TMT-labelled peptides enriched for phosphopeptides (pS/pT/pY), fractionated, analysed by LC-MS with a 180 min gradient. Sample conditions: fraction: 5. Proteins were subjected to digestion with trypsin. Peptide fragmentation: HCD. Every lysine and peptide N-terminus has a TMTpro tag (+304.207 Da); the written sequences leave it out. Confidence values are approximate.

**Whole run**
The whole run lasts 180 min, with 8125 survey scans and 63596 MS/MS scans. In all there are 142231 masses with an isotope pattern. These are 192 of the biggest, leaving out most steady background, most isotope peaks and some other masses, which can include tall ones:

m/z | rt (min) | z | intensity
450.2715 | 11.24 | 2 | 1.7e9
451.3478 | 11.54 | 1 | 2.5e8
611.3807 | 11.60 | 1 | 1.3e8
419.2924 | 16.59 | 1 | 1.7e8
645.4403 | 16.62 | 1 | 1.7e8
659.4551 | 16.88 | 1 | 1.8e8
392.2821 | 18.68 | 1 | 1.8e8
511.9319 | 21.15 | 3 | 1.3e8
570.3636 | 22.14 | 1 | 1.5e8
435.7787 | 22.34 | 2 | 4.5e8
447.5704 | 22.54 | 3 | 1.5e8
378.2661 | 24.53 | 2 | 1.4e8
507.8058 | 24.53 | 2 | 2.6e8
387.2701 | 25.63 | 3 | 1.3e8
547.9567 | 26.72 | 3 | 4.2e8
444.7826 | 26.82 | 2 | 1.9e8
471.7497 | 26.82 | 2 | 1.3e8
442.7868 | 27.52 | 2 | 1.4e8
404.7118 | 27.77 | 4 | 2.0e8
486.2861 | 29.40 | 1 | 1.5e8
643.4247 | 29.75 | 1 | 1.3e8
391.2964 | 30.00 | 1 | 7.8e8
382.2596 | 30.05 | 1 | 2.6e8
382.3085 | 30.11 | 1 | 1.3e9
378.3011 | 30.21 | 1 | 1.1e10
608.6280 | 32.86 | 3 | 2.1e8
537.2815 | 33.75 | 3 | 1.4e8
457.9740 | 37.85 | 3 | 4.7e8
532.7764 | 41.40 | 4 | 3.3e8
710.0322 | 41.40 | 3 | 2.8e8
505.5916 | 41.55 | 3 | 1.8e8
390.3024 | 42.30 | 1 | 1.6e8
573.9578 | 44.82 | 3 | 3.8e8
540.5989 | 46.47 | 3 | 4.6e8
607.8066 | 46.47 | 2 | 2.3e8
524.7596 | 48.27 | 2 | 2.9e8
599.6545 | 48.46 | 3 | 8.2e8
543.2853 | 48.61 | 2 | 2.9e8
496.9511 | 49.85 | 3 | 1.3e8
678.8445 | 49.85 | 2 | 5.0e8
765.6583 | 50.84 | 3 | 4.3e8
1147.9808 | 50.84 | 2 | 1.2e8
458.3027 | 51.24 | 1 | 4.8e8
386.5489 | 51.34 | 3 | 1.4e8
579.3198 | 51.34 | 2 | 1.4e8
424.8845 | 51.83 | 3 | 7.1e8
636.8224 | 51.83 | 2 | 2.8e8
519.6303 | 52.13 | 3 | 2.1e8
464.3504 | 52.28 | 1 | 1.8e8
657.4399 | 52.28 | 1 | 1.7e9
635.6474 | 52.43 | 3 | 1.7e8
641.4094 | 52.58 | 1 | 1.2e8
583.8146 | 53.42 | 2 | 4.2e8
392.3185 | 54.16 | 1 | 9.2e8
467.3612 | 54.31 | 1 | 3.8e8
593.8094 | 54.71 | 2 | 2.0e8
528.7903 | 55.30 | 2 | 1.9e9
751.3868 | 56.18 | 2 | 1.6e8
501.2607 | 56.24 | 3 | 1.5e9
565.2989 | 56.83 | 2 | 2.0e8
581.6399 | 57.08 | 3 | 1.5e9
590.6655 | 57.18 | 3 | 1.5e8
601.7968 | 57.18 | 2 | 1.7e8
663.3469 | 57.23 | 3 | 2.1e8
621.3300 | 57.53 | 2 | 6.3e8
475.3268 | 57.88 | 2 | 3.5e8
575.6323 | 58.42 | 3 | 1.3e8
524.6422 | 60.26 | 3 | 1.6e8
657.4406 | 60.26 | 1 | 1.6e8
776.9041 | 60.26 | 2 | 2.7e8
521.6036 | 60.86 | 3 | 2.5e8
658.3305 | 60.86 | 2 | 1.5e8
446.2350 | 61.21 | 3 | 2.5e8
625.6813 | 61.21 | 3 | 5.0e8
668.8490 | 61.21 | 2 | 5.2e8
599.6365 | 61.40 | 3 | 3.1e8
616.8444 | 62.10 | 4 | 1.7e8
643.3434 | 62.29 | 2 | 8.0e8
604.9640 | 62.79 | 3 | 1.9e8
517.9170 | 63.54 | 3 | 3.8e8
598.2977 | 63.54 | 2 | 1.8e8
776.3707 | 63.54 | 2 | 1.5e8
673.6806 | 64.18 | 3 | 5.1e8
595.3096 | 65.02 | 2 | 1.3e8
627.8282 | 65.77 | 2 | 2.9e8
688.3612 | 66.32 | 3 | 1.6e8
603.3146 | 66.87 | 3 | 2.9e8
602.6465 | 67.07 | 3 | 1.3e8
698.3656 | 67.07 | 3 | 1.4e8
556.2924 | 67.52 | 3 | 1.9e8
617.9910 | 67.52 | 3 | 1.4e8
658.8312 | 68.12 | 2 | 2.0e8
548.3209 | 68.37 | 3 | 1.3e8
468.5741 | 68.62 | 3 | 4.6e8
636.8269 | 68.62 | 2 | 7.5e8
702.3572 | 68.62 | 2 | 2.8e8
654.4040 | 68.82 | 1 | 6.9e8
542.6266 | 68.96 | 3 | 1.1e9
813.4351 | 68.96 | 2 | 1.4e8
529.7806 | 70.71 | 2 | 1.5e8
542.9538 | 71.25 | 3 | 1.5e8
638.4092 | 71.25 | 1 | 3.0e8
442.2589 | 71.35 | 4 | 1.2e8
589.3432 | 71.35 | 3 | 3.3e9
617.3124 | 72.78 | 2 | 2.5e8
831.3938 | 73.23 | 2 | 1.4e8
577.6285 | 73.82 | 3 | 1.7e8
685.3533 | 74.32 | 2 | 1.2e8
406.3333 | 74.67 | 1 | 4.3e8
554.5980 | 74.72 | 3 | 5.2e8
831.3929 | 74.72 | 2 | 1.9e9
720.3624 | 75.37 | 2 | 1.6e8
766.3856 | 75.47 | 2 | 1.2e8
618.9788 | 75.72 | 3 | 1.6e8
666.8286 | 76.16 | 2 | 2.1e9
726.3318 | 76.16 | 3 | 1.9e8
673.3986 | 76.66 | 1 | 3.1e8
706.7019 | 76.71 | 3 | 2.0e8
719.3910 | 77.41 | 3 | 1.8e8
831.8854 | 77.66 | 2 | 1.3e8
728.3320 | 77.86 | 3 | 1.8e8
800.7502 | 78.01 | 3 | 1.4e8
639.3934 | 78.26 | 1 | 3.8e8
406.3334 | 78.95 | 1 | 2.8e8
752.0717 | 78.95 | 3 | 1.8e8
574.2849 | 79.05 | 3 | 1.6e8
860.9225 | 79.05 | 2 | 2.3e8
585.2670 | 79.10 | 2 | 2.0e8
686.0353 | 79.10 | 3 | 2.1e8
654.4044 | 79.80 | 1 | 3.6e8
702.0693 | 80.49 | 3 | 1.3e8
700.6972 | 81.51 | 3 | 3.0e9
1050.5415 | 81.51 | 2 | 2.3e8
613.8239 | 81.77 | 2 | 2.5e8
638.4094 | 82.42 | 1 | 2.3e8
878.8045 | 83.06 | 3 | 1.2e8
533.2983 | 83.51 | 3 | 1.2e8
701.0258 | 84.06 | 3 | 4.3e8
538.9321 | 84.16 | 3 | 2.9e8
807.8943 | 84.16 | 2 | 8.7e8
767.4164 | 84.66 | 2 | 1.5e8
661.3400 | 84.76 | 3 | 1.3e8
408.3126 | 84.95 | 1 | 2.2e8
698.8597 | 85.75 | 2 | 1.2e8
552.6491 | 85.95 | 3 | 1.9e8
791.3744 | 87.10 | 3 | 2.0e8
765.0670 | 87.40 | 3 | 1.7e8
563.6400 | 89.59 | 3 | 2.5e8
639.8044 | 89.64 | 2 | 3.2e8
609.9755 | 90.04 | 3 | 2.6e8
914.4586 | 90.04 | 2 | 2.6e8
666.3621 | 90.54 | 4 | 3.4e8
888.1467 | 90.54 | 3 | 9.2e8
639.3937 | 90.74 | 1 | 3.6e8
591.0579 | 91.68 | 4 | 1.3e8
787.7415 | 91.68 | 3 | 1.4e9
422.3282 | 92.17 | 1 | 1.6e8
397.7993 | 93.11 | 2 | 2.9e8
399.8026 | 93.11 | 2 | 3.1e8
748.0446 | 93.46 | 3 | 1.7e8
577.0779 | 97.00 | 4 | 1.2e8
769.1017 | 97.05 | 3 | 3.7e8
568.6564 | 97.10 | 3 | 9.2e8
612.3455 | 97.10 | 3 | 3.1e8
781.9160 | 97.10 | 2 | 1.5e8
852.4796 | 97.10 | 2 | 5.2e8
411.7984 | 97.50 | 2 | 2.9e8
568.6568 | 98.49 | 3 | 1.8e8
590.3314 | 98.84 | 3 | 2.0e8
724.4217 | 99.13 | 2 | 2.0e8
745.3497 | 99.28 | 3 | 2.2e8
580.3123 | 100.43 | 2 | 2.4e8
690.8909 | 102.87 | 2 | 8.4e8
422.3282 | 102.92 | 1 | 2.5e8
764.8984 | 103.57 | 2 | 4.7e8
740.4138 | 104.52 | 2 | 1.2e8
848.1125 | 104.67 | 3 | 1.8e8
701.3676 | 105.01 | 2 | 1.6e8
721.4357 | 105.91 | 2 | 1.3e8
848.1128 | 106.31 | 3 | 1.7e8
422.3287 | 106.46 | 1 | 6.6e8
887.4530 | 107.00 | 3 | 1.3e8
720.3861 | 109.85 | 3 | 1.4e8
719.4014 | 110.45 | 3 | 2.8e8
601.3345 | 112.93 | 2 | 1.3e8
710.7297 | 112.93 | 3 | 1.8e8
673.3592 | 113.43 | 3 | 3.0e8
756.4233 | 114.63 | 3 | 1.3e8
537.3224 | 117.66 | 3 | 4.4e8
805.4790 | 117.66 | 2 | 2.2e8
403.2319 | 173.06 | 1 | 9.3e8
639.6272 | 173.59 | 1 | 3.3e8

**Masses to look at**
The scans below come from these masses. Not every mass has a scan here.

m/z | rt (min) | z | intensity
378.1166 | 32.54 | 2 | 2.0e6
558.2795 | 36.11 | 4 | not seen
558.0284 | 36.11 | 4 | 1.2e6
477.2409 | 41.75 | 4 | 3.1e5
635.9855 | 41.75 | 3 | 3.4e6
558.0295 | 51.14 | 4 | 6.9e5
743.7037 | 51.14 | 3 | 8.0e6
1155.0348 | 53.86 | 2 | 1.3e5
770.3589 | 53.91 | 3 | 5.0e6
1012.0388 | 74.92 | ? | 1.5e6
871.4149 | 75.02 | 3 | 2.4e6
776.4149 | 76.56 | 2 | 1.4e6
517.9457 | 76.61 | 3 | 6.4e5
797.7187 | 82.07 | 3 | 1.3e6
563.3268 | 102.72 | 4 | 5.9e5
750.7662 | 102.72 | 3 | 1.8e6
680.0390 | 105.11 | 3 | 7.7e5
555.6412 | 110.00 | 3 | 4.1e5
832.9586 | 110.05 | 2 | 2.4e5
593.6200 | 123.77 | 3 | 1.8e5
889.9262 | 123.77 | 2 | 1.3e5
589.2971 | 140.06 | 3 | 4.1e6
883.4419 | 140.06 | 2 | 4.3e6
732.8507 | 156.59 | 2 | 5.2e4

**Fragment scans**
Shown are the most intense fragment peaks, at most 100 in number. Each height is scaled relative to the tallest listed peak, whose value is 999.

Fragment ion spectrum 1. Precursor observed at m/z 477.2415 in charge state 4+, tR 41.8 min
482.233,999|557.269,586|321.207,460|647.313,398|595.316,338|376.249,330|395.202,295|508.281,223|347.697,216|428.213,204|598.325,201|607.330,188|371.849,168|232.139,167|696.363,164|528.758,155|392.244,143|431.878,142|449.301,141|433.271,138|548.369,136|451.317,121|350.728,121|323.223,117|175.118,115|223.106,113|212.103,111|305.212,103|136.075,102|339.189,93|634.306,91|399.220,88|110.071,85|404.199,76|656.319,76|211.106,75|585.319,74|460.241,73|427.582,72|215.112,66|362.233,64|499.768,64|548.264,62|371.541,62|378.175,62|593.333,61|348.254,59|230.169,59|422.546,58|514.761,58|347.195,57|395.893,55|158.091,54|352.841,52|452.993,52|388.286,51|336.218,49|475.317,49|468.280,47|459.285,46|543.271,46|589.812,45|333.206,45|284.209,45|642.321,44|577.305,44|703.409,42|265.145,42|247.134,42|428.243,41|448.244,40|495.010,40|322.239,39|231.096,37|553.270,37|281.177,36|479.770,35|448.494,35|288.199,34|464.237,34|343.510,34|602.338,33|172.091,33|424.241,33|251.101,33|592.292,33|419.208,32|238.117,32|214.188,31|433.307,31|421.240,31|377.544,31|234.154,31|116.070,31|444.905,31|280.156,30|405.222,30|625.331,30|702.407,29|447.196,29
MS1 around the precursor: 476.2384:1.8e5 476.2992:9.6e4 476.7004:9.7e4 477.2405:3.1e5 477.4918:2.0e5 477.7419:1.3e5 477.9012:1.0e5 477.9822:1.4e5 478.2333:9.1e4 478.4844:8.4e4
Possible sequences:
* RRT(+79.97)EEGPTLSYGR, probability 98%
Assignments: Y immonium = 136.075, y1-NH3 = 158.091, y1 = 175.118, y2-NH3 = 215.112, internal-SY-CO = 223.106, y2 = 232.139, internal-SY = 251.101, tag ion = 305.212, b3-H3PO4 2+ = 350.728, b5 3+ = 352.841, b6 3+ = 371.849, y3-NH3 = 378.175, y3 = 395.202, internal-PTLS = 399.220, b7 3+ = 404.199, b4 2+ = 464.237, b5-H3PO4 2+ = 479.770, y4 = 482.233, b6-H3PO4 2+ = 508.281, b5 2+ = 528.758, b6-H2O 2+ = 548.264, b6 2+ = 557.269, y5-H2O = 577.305, y5 = 595.316, b8-H3PO4 2+ = 607.330, b8-H2O 2+ = 647.313, b8 2+ = 656.319, y6 = 696.363

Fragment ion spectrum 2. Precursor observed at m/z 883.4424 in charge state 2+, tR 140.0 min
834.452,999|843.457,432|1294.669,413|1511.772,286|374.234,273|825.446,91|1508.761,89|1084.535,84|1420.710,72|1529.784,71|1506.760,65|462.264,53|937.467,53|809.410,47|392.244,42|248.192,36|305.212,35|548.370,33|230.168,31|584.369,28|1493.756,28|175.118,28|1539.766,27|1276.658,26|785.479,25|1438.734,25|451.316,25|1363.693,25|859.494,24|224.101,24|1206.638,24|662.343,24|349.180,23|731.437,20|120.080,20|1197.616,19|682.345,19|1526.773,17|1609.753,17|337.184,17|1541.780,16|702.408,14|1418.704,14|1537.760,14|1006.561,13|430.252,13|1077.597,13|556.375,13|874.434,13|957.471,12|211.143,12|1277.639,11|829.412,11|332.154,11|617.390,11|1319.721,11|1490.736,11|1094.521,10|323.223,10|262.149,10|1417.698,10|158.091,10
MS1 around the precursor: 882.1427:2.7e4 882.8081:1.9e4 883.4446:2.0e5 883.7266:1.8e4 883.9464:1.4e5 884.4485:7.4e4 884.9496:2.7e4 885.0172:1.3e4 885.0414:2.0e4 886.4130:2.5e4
Possible sequences:
* S(+79.97)PLFQFAEISSR, probability 99%
Assignments: F immonium = 120.080, y1-NH3 = 158.091, y1 = 175.118, internal-PL = 211.143, y2 = 262.149, tag ion = 305.212, y3-NH3 = 332.154, y3 = 349.180, y4 = 462.264, b3-H3PO4 = 584.369, y6 = 662.343, b3 = 682.345, b4-H3PO4 = 731.437, y7 = 809.410, b4 = 829.412, precursor-H3PO4 2+ = 834.452, b5-H3PO4 = 859.494, precursor-H2O 2+ = 874.434, y8 = 937.467, b5 = 957.471, b6-H3PO4 = 1006.561, b7-H3PO4 = 1077.597, y9 = 1084.535, y10 = 1197.616, b8-H3PO4 = 1206.638, y11-H2O = 1276.658, y11-NH3 = 1277.639, y11 = 1294.669, b9-H3PO4 = 1319.721, b9 = 1417.698, b9 M+1 = 1418.704

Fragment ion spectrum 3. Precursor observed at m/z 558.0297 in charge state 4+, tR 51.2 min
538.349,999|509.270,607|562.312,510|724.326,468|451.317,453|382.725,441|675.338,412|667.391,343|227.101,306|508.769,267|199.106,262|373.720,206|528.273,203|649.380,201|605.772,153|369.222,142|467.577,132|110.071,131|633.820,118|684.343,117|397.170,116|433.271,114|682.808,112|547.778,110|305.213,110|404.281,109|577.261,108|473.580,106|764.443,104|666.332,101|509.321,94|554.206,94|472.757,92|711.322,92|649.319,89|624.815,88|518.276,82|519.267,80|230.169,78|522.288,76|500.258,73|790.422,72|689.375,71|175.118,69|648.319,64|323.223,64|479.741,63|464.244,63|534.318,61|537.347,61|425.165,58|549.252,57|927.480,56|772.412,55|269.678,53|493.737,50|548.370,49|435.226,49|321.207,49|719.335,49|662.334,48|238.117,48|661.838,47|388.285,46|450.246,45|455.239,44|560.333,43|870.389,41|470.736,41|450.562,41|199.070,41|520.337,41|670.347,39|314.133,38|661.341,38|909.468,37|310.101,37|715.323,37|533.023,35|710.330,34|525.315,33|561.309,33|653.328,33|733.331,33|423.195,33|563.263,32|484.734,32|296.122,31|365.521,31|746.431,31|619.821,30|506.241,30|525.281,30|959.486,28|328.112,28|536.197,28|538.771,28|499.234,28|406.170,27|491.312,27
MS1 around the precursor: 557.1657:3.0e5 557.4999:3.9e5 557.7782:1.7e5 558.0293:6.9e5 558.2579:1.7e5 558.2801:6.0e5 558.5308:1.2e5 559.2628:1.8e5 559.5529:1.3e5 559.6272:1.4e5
Possible sequences:
* VSS(+79.97)ETHQGPGTPESK, probability 85%
* VS(+79.97)SETHQGPGTPESK, probability 5%
Assignments, taking the likeliest candidate: H immonium = 110.071, internal-TP = 199.106, internal-PE = 227.101, y2 2+ = 269.678, internal-PES-H2O = 296.122, tag ion = 305.213, internal-PES = 314.133, y4-H2O 2+ = 373.720, y4 2+ = 382.725, b1 = 404.281, y1 = 451.317, b6-H3PO4 2+ = 464.244, b2 = 491.312, y2-H2O = 520.337, b7-H3PO4 2+ = 528.273, y2 = 538.349, b3-H3PO4 = 560.333, b7 2+ = 577.261, b8 2+ = 605.772, b10-H3PO4 2+ = 633.820, y3-H2O = 649.380, y3 = 667.391, b10 2+ = 682.808, b11-H3PO4 2+ = 684.343, b4-H3PO4 = 689.375, b11-H2O 2+ = 724.326, b11 2+ = 733.331, y4-H2O = 746.431, y4 = 764.443, b5-H3PO4 = 790.422, b5-H2O = 870.389, b6-H3PO4 = 927.480

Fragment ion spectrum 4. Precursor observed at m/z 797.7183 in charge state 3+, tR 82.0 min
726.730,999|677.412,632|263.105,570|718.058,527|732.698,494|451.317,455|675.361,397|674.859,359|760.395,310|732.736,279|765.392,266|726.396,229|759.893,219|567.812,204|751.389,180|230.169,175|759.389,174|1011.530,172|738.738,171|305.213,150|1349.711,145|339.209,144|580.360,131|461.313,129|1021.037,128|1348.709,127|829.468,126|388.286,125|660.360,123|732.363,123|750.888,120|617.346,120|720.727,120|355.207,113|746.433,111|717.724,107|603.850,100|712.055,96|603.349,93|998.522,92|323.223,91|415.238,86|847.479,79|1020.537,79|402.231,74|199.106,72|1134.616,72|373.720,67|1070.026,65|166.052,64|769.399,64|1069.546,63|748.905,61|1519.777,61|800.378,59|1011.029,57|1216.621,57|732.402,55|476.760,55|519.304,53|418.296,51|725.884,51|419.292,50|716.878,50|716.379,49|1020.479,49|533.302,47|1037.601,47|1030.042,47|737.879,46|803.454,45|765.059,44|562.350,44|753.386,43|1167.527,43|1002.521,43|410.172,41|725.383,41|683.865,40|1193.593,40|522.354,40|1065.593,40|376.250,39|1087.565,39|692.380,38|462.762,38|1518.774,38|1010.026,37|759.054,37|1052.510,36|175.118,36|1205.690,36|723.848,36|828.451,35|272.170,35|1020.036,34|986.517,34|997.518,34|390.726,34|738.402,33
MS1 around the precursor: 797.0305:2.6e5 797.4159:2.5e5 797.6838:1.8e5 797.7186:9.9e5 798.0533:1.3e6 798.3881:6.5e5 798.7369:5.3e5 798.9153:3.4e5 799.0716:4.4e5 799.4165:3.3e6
Possible sequences:
* RPYGSSLS(+79.97)VDTS(+79.97)PEK, probability 99%
Assignments: tag ion = 305.213, y3 2+ = 339.209, y4-H3PO4 2+ = 373.720, y1 = 451.317, b1 = 461.313, b6 2+ = 476.760, b7 2+ = 533.302, y2-H2O = 562.350, b8-H3PO4 2+ = 567.812, y2 = 580.360, b9-H3PO4 2+ = 617.346, b10-H3PO4 2+ = 674.859, b10-H3PO4 2+ M+1 = 675.361, y3 = 677.412, b10 2+ = 723.848, b11-H3PO4 2+ = 725.383, b11-H3PO4 2+ M+1 = 725.884, y4-H3PO4 = 746.433, precursor-H3PO4 3+ = 765.059, a7 = 1037.601, b7 = 1065.593, b8-H3PO4 = 1134.616, b10-H3PO4 = 1348.709, b10-H3PO4 M+1 = 1349.711

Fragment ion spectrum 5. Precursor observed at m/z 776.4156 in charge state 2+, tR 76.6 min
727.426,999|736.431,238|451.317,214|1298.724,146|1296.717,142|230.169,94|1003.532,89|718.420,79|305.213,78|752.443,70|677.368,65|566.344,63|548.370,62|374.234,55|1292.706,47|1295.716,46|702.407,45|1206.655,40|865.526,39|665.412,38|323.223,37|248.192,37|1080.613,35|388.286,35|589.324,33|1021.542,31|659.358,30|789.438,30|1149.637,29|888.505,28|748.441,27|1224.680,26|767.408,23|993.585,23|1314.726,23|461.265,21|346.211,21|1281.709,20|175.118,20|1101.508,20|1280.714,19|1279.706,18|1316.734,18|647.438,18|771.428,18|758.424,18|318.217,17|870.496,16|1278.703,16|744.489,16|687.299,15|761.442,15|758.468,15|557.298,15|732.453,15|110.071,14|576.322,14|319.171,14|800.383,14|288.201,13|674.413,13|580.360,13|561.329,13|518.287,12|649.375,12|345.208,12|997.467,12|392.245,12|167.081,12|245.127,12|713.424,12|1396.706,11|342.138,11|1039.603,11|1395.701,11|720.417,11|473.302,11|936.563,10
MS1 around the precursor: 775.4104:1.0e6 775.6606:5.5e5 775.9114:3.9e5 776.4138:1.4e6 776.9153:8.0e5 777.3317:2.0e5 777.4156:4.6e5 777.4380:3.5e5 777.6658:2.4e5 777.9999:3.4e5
Possible sequences:
* S(+79.97)SGALSVDK, probability 70%
* SS(+79.97)GALSVDK, probability 30%
Assignments, taking the likeliest candidate: tag ion = 305.213, y1 = 451.317, b2-H3PO4 = 461.265, b3-H3PO4 = 518.287, y2 = 566.344, b4-H3PO4 = 589.324, y3 = 665.412, b4 = 687.299, b5-H3PO4 = 702.407, precursor-H3PO4 2+ = 727.426, y4 = 752.443, precursor-H2O 2+ = 767.408, b6-H3PO4 = 789.438, b5 = 800.383, y5 = 865.526, b7-H3PO4 = 888.505, y6 = 936.563, y7 = 993.585, b8-H3PO4 = 1003.532, y8 = 1080.613, b8 = 1101.508

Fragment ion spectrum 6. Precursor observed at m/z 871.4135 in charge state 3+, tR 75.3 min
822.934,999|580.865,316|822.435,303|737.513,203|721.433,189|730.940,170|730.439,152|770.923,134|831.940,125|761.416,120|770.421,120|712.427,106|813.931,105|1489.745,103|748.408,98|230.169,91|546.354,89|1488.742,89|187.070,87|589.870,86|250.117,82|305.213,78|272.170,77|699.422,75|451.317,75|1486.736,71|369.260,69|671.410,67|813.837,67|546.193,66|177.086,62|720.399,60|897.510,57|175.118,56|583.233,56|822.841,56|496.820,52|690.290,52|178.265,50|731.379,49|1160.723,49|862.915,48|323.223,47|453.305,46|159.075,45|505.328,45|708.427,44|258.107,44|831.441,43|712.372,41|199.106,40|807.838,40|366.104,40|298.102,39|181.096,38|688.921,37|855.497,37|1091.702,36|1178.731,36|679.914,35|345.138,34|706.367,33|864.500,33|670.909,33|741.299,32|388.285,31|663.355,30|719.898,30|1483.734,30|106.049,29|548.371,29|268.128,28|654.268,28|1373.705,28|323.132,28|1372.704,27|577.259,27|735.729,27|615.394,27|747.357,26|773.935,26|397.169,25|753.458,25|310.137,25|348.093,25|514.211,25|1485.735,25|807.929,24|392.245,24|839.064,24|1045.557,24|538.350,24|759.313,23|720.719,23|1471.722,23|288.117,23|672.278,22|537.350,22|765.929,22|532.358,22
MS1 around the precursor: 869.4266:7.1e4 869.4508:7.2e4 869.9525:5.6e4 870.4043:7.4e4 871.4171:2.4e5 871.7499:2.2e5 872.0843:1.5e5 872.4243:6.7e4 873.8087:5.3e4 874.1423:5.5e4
Possible sequences:
* KPASVSPTT(+79.97)PTS(+79.97)PTEGEAS, probability 50%
* KPASVS(+79.97)PTTPTS(+79.97)PTEGEAS, probability 20%
* KPASVSPT(+79.97)TPTS(+79.97)PTEGEAS, probability 10%
* KPASVS(+79.97)PTT(+79.97)PTSPTEGEAS, probability 5%
Assignments, taking the likeliest candidate: y1 = 106.049, y2-H2O = 159.075, y2 = 177.086, internal-GEA = 258.107, y3-H2O = 288.117, tag ion = 305.213, y4-H2O = 345.138, internal-PTS(+79.97)-H2O = 348.093, internal-PTS(+79.97) = 366.104, b1 2+ = 369.260, b3 2+ = 453.305, b4 2+ = 496.820, internal-PTEGE = 514.211, b5-H2O 2+ = 537.350, b5 2+ = 546.354, b6-H2O 2+ = 580.865, b6 2+ = 589.870, y7-H2O = 672.278, b8-H2O 2+ = 679.914, b8 2+ = 688.921, y7 = 690.290, b9-H3PO4 2+ = 730.439, b9-H3PO4 2+ M+1 = 730.940, b1 = 737.513, y8-H3PO4 = 759.313, b9-H2O 2+ = 770.421, b9-H2O 2+ M+1 = 770.923, b5 = 1091.702, b6-H2O = 1160.723, b6 = 1178.731

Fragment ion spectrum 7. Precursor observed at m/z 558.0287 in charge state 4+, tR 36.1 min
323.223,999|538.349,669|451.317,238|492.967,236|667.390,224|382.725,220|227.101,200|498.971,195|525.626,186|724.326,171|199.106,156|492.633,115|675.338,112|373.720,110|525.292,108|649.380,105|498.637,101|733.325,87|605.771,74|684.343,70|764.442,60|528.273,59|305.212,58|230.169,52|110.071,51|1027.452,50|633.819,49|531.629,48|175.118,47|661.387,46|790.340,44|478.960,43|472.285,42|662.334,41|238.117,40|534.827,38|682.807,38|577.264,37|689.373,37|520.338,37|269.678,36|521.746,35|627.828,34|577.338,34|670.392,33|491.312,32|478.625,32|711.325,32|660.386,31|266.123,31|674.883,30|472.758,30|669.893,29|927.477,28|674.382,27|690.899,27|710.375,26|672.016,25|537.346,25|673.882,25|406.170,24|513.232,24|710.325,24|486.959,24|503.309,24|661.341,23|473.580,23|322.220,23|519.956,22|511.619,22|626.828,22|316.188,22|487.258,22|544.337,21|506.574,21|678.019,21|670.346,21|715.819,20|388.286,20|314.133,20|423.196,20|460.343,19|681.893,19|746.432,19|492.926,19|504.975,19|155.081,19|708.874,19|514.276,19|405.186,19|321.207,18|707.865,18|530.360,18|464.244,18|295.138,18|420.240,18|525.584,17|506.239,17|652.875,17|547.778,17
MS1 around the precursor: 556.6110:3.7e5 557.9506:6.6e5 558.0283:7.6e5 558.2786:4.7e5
The same precursor as scan 3, but 15 min earlier. Recurring here: scan 3's b10 2+, b11 2+, y1, y2, y2 2+, y3, y4 and y4 2+.
Possible sequences:
* VSS(+79.97)ETHQGPGTPESK, probability 50%
* VSSET(+79.97)HQGPGTPESK, probability 40%
Assignments, taking the likeliest candidate: H immonium = 110.071, y2 2+ = 269.678, tag ion = 305.212, internal-PES = 314.133, y4-H2O 2+ = 373.720, y4 2+ = 382.725, y1 = 451.317, b6-H3PO4 2+ = 464.244, b2 = 491.312, b6 2+ = 513.232, y2-H2O = 520.338, b7-H3PO4 2+ = 528.273, y2 = 538.349, b7 2+ = 577.264, b8 2+ = 605.771, b10-H3PO4 2+ = 633.819, y3-H2O = 649.380, y3 = 667.390, b10 2+ = 682.807, b11-H3PO4 2+ = 684.343, b4-H3PO4 = 689.373, b11-H2O 2+ = 724.326, b11 2+ = 733.325, y4-H2O = 746.432, y4 = 764.442, b6-H3PO4 = 927.477

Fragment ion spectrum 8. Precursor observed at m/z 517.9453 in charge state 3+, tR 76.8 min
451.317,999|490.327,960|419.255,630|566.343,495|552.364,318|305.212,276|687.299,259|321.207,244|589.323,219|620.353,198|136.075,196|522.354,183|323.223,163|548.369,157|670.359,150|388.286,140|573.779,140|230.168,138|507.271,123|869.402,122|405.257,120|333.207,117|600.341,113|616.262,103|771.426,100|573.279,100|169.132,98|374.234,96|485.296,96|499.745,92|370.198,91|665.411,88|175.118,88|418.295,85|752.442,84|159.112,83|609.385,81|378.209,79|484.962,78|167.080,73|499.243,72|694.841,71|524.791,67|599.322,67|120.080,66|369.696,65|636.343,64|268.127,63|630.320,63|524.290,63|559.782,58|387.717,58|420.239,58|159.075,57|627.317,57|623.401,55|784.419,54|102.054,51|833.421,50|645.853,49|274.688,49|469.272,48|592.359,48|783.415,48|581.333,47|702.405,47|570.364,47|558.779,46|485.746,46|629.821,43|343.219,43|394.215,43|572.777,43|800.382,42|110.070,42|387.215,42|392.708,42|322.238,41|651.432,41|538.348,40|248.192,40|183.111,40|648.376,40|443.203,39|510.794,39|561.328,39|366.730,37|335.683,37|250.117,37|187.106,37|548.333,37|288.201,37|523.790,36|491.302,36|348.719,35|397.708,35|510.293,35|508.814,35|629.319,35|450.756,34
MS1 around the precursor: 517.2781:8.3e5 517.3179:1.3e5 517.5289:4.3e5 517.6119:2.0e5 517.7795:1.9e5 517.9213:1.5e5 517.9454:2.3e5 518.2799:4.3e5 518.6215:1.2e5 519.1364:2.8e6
Possible sequences:
* S(+79.97)SGALSVDK, probability 60%
* SS(+79.97)GALSVDK, probability 40%
Assignments, taking the likeliest candidate: tag ion = 305.212, y3 2+ = 333.207, y1 = 451.317, y2-H2O = 548.333, y2 = 566.343, b4-H3PO4 = 589.323, b3 = 616.262, y3 = 665.411, b4 = 687.299, b5-H3PO4 = 702.405, y4 = 752.442, b5 = 800.382, b6-H2O = 869.402

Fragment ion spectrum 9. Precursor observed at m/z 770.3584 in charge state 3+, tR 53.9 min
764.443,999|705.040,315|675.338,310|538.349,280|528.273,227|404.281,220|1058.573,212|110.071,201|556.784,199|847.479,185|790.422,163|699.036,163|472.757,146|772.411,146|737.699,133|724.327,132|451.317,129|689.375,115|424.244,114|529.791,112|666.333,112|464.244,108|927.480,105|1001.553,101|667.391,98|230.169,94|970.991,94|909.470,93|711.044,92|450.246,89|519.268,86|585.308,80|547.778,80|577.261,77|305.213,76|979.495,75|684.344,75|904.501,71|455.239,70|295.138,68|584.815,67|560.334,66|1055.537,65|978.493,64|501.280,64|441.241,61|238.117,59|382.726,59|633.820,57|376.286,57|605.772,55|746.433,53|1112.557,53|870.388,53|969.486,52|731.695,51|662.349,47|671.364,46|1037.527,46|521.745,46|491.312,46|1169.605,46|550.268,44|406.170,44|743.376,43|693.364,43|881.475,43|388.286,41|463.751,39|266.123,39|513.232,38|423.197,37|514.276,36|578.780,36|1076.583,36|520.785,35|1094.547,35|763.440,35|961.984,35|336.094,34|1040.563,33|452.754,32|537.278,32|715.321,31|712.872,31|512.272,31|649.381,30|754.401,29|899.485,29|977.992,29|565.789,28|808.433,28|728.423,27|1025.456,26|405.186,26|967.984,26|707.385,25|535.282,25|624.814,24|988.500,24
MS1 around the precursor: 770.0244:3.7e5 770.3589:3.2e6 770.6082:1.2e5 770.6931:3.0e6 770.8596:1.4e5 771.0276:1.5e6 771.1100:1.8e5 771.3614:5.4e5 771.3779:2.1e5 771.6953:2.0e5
Compared with scan 3, this peptide measures about 79.96 Da heavier. The peaks in common include that scan's b2, b7 2+, b8 2+, y1, y2, y3, y4 and y4 2+.
Possible sequences:
* VSS(+79.97)ETHQGPGT(+79.97)PESK, probability 90%
* VSSET(+79.97)HQGPGT(+79.97)PESK, probability 5%
Assignments, taking the likeliest candidate: H immonium = 110.071, internal-HQ = 266.123, tag ion = 305.213, internal-PGT(+79.97) = 336.094, a1 = 376.286, y4 2+ = 382.726, b1 = 404.281, y5-H3PO4 2+ = 424.244, y1 = 451.317, y6-H3PO4 2+ = 452.754, b6-H3PO4 2+ = 464.244, b2 = 491.312, y7-H3PO4 2+ = 501.280, b6 2+ = 513.232, b7-H3PO4 2+ = 528.273, y8-H3PO4 2+ = 529.791, y2 = 538.349, y7 2+ = 550.268, b8-H3PO4 2+ = 556.784, b3-H3PO4 = 560.334, b7 2+ = 577.261, y8 2+ = 578.780, b8 2+ = 605.772, b10-H3PO4 2+ = 633.820, y3-H2O = 649.381, y10-H3PO4 2+ = 662.349, y3 = 667.391, b4-H3PO4 = 689.375, y11-H3PO4 2+ = 712.872, b11-H3PO4 2+ = 724.327, precursor-H3PO4 3+ = 737.699, y4-H2O = 746.433, y4 = 764.443, b5-H3PO4 = 790.422, y5-H3PO4 = 847.479, b5-H2O = 870.388, y6-H3PO4 = 904.501, b6-H3PO4 = 927.480, y7-H3PO4 = 1001.553, b6 = 1025.456, b7-H3PO4 = 1055.537, y8-H3PO4 = 1058.573, b8-H3PO4 = 1112.557

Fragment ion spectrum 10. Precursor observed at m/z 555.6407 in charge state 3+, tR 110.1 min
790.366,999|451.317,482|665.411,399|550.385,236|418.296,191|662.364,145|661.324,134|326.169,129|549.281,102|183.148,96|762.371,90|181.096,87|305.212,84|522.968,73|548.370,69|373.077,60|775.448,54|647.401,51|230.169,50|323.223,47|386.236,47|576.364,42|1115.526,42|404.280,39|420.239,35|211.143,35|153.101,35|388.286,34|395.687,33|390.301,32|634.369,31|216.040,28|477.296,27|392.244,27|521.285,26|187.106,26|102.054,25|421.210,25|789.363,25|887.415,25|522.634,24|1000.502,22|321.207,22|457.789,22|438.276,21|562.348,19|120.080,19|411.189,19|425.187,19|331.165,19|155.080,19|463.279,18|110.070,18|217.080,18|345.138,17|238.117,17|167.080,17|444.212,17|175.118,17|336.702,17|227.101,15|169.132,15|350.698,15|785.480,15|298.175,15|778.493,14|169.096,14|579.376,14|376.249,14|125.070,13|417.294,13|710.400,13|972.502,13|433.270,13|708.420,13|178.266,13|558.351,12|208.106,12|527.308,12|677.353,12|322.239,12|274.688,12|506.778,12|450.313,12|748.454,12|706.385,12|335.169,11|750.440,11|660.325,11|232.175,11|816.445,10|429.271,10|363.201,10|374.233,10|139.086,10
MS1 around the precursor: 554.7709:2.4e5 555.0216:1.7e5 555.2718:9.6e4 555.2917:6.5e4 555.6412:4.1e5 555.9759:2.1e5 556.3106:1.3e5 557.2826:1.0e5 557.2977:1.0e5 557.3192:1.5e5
Possible sequences:
* IY(+79.97)EPLDVK, probability 99%
Assignments: E immonium = 102.054, internal-PL-CO = 183.148, internal-PL = 211.143, Y(ph) immonium = 216.040, internal-EP = 227.101, tag ion = 305.212, internal-PLD = 326.169, internal-Y(+79.97)E = 373.077, a1 = 390.301, b1 = 418.296, y5-H2O 2+ = 429.271, y5 2+ = 438.276, y1 = 451.317, y2 = 550.385, y3-H2O = 647.401, b2 = 661.324, y3 = 665.411, a3 = 762.371, y4 = 778.493, b3 = 790.366, b4 = 887.415, a5 = 972.502, b5 = 1000.502, b6 = 1115.526

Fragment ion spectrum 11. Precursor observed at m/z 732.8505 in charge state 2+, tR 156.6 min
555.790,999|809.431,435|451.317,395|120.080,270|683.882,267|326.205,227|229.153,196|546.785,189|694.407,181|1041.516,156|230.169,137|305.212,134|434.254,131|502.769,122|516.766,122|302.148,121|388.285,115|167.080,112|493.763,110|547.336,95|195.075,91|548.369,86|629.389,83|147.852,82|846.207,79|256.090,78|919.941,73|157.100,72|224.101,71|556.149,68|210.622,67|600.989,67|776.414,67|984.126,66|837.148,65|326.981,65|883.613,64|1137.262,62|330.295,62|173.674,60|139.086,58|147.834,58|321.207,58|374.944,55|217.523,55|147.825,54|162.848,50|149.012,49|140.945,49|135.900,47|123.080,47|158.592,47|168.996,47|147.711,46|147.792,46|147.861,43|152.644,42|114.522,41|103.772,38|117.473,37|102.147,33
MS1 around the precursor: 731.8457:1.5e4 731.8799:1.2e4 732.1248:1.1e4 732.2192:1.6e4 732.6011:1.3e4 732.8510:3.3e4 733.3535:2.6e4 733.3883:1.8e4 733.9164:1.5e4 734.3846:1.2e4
Possible sequences:
* ELFDYS(+79.97)PPL, probability 99%
Assignments: F immonium = 120.080, y2 = 229.153, tag ion = 305.212, y3 = 326.205, b1 = 434.254, b2 = 547.336, b3 = 694.407, b4 = 809.431, b6-H3PO4 = 1041.516

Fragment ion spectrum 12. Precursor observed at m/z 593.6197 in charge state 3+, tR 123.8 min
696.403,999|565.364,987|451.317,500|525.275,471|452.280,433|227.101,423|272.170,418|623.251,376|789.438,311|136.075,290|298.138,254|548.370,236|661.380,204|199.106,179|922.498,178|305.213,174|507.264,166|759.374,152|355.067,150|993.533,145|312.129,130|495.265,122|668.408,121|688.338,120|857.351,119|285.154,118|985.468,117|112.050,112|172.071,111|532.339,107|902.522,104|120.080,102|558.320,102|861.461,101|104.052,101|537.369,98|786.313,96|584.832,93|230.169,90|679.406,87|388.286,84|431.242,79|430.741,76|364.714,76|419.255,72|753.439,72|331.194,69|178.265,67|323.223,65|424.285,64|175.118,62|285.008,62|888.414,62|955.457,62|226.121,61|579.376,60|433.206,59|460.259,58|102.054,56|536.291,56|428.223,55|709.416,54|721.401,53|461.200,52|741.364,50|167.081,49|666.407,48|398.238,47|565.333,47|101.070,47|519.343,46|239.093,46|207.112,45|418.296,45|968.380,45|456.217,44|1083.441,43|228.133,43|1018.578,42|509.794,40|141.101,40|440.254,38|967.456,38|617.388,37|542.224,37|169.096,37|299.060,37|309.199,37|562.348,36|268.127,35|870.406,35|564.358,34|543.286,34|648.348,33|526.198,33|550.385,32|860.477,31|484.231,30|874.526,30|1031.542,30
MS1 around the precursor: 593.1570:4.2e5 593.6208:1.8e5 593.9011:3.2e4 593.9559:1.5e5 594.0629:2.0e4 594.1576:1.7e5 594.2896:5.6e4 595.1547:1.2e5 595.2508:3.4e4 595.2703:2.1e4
Possible sequences:
* FLMPEAYPSS(+79.97)PR, probability 90%
* FLMPEAYPS(+79.97)SPR, probability 10%
Assignments, taking the likeliest candidate: E immonium = 102.054, M immonium = 104.052, F immonium = 120.080, Y immonium = 136.075, y1 = 175.118, internal-PE-CO = 199.106, internal-PE = 227.101, y2 = 272.170, internal-PEA = 298.138, tag ion = 305.213, y5 2+ = 312.129, a1 = 424.285, y4-H3PO4 = 428.223, b1 = 452.280, internal-PEAY = 461.200, y5-H3PO4 = 525.275, y4 = 526.198, a2 = 537.369, y9 2+ = 542.224, b2 = 565.364, y5 = 623.251, a3 = 668.408, y6-H3PO4 = 688.338, b3 = 696.403, y7-H3PO4 = 759.374, y6 = 786.313, y7 = 857.351, y8-H3PO4 = 888.414, b5 = 922.498, y8-H2O = 968.380, y9-H3PO4 = 985.468, b6 = 993.533, y9 = 1083.441

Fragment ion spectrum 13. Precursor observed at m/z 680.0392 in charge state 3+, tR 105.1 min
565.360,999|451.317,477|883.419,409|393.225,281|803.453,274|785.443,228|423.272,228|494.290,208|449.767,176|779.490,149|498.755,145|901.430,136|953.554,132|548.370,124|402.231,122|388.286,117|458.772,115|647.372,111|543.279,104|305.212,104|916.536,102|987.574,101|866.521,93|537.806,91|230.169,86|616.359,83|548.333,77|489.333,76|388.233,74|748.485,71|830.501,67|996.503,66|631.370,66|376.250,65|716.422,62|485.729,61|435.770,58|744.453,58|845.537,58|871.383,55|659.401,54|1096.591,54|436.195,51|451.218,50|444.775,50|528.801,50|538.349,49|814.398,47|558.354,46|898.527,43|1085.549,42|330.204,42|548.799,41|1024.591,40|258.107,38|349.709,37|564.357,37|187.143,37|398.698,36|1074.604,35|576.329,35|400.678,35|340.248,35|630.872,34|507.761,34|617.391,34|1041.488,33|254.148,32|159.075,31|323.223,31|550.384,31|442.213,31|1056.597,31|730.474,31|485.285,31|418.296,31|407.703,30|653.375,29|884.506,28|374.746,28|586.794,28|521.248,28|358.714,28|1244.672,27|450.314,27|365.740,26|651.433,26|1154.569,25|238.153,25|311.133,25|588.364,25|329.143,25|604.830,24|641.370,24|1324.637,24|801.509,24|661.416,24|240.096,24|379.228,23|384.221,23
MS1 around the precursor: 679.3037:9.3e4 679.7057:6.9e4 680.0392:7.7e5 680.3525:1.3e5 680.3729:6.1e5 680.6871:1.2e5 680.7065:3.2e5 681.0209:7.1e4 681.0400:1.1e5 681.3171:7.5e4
Possible sequences:
* AIS(+79.97)TGSLASSTINK, probability 50%
* AIS(+79.97)TGSLASSTLNK, probability 50%
Assignments, taking the likeliest candidate: internal-TG = 159.075, tag ion = 305.212, b1 = 376.250, y1 = 451.317, b2 = 489.333, y2-NH3 = 548.333, b3-H3PO4 = 558.354, y2 = 565.360, y10 2+ = 641.370, precursor-H3PO4 3+ = 647.372, b4-H3PO4 = 659.401, y3-NH3 = 661.416, b5-H3PO4 = 716.422, y4 = 779.490, b6-H3PO4 = 803.453, b5 = 814.398, y5 = 866.521, b6-H2O = 883.419, b6 = 901.430, b7-H3PO4 = 916.536, y6 = 953.554, b8-H3PO4 = 987.574, b7-H2O = 996.503, y7 = 1024.591, b9-H3PO4 = 1074.604, b8 = 1085.549, b9-H2O = 1154.569

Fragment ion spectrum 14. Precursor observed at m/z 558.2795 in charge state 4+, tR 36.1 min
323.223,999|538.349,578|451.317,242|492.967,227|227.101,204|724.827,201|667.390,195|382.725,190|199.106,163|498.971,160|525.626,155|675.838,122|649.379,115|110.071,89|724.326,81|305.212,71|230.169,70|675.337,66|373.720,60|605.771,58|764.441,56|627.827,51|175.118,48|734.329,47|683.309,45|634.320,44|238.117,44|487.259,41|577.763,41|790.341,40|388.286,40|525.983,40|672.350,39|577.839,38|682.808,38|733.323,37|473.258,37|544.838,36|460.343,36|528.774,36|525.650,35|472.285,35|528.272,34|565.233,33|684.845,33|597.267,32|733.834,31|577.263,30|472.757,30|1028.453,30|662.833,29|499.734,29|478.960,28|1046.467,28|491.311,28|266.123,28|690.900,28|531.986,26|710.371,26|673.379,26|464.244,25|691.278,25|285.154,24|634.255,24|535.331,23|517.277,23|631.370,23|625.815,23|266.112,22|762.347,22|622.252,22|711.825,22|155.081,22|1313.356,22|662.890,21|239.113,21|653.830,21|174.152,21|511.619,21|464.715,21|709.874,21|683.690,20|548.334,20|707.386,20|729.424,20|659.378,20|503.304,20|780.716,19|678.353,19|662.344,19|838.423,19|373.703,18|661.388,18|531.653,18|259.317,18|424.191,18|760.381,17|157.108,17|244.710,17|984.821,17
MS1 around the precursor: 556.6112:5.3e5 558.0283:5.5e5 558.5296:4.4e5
Possible sequences:
* VSSET(+79.97)HQGPGTPESK via the M+1 peak, probability 90%
Assignments: H immonium = 110.071, tag ion = 305.212, y4-H2O 2+ = 373.720, y4 2+ = 382.725, y1 = 451.317, b6-H3PO4 2+ = 464.244, b2 = 491.311, b7-H3PO4 2+ = 528.272, b7-H3PO4 2+ M+1 = 528.774, y2 = 538.349, b7 2+ = 577.263, b7 2+ M+1 = 577.763, b8 2+ = 605.771, y3-H2O = 649.379, y10-H2O 2+ = 662.344, y10-NH3 2+ = 662.833, y3 = 667.390, b10 2+ = 682.808, b10 2+ M+1 = 683.309, b4 = 707.386, b11-H2O 2+ = 724.326, b11-H2O 2+ M+1 = 724.827, y4 = 764.441

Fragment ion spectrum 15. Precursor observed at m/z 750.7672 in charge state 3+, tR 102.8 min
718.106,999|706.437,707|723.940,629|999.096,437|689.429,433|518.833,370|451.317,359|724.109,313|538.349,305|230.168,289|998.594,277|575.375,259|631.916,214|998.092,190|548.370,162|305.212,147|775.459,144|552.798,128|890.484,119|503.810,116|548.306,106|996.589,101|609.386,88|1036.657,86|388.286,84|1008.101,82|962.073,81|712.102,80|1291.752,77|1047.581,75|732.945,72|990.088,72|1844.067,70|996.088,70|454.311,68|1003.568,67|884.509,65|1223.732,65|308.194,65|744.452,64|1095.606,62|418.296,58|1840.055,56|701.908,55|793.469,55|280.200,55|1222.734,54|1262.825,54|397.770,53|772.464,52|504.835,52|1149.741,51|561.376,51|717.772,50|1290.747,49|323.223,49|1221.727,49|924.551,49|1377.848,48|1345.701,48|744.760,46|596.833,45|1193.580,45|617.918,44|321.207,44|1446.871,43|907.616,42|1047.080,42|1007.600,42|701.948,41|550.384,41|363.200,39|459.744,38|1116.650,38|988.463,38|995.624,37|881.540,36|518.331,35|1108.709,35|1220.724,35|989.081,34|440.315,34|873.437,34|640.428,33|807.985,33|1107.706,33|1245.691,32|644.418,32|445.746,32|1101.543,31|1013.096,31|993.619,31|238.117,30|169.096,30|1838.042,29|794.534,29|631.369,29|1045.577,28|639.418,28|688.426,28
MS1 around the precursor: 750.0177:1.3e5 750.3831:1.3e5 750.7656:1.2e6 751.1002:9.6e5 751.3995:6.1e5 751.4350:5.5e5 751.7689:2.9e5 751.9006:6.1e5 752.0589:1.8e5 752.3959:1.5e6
Possible sequences:
* GKIEILDS(+79.97)PASK, probability 99%
Assignments: internal-PA = 169.096, tag ion = 305.212, b2 2+ = 397.770, y6-H3PO4 2+ = 445.746, y1 = 451.317, b3 2+ = 454.311, b4 2+ = 518.833, y2 = 538.349, b5 2+ = 575.375, y3 = 609.386, b6 2+ = 631.916, y4-H2O = 688.426, b7 2+ = 689.429, y4 = 706.437, precursor-H3PO4 3+ = 718.106, b8-H3PO4 2+ = 723.940, precursor-H2O 3+ = 744.760, b9-H3PO4 2+ = 772.464, y5-H3PO4 = 775.459, b2 = 794.534, b10-H3PO4 2+ = 807.985, y5 = 873.437, y6-H3PO4 = 890.484, b3 = 907.616, y6 = 988.463, y7-H3PO4 = 1003.568, b4 = 1036.657, y7 = 1101.543, y8-H3PO4 = 1116.650, b5 = 1149.741, y9-H3PO4 = 1245.691, b6 = 1262.825, b7 = 1377.848, b8-H3PO4 = 1446.871

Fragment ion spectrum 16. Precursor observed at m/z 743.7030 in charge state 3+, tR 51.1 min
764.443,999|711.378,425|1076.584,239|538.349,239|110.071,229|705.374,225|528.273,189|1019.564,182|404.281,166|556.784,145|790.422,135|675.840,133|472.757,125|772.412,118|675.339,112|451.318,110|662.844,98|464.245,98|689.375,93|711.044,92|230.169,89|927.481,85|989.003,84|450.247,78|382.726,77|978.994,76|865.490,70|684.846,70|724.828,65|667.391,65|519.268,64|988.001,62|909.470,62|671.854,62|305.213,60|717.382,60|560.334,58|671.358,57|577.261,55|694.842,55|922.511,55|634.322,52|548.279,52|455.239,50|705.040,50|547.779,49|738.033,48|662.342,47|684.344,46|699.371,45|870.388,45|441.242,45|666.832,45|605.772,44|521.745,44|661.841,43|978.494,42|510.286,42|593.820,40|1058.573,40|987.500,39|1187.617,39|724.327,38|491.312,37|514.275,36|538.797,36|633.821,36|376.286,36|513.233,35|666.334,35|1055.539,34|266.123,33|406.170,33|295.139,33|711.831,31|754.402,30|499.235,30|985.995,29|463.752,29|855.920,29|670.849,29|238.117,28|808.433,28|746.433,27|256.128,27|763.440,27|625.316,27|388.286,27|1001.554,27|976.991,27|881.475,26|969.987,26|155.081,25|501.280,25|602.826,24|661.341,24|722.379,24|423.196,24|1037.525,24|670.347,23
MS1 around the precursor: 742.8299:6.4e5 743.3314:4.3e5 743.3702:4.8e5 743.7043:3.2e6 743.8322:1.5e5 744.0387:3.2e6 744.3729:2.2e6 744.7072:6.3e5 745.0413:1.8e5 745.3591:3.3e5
The same neutral mass as scan 3, at another charge and at about the same time. Shared peaks include scan 3's b2, b7 2+, b8 2+, y1, y2, y3, y4 and y4 2+.
Possible sequences:
* VSS(+79.97)ETHQGPGTPESK, probability 95%
Assignments: H immonium = 110.071, internal-GP = 155.081, internal-PGT-H2O = 238.117, internal-PGT = 256.128, internal-HQ = 266.123, tag ion = 305.213, a1 = 376.286, y4 2+ = 382.726, b1 = 404.281, y1 = 451.318, b6-H3PO4 2+ = 464.245, b2 = 491.312, y7-H2O 2+ = 501.280, y7 2+ = 510.286, b6 2+ = 513.233, b7-H3PO4 2+ = 528.273, y2 = 538.349, y8 2+ = 538.797, b8-H3PO4 2+ = 556.784, b3-H3PO4 = 560.334, b7 2+ = 577.261, y9-H2O 2+ = 593.820, y9 2+ = 602.826, b8 2+ = 605.772, b10-H3PO4 2+ = 633.821, b10-H3PO4 2+ M+1 = 634.322, y10-NH3 2+ = 662.844, y3 = 667.391, y10 2+ = 671.358, y10 2+ M+1 = 671.854, b11-H3PO4 2+ = 684.344, b11-H3PO4 2+ M+1 = 684.846, b4-H3PO4 = 689.375, precursor-H3PO4 3+ = 711.044, b11-H2O 2+ = 724.327, b11-H2O 2+ M+1 = 724.828, precursor-NH3 3+ = 738.033, y4-H2O = 746.433, y4 = 764.443, b5-H3PO4 = 790.422, y5 = 865.490, b5-H2O = 870.388, y6 = 922.511, b6-H3PO4 = 927.481, y7-H2O = 1001.554, y7 = 1019.564, b7-H3PO4 = 1055.539, y8-H2O = 1058.573, y8 = 1076.584, y9-NH3 = 1187.617

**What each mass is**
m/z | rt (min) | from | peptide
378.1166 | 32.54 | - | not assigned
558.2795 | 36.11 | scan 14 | VSSET(+79.97)HQGPGTPESK via the M+1 peak
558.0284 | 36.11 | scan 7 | VSS(+79.97)ETHQGPGTPESK (site uncertain)
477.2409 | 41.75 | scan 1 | RRT(+79.97)EEGPTLSYGR
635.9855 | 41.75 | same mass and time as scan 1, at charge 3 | RRT(+79.97)EEGPTLSYGR
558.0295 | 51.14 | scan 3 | VSS(+79.97)ETHQGPGTPESK (site uncertain)
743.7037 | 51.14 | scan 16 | VSS(+79.97)ETHQGPGTPESK
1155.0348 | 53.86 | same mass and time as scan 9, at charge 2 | VSS(+79.97)ETHQGPGT(+79.97)PESK (site uncertain)
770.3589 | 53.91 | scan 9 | VSS(+79.97)ETHQGPGT(+79.97)PESK (site uncertain)
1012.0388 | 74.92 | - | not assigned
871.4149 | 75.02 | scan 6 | KPASVSPTT(+79.97)PTS(+79.97)PTEGEAS (site uncertain)
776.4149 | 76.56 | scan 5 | S(+79.97)SGALSVDK (site uncertain)
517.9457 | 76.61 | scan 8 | S(+79.97)SGALSVDK (site uncertain)
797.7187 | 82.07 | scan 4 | RPYGSSLS(+79.97)VDTS(+79.97)PEK
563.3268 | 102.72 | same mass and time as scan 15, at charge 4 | GKIEILDS(+79.97)PASK
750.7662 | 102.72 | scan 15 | GKIEILDS(+79.97)PASK
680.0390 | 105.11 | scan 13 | AIS(+79.97)TGSLASSTINK (I or L uncertain)
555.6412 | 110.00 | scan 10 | IY(+79.97)EPLDVK
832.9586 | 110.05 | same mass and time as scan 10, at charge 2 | IY(+79.97)EPLDVK
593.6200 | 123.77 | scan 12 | FLMPEAYPSS(+79.97)PR (site uncertain)
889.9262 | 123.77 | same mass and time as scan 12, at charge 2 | FLMPEAYPSS(+79.97)PR (site uncertain)
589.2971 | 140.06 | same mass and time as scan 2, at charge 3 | S(+79.97)PLFQFAEISSR
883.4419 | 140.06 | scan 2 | S(+79.97)PLFQFAEISSR
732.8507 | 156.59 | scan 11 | ELFDYS(+79.97)PPL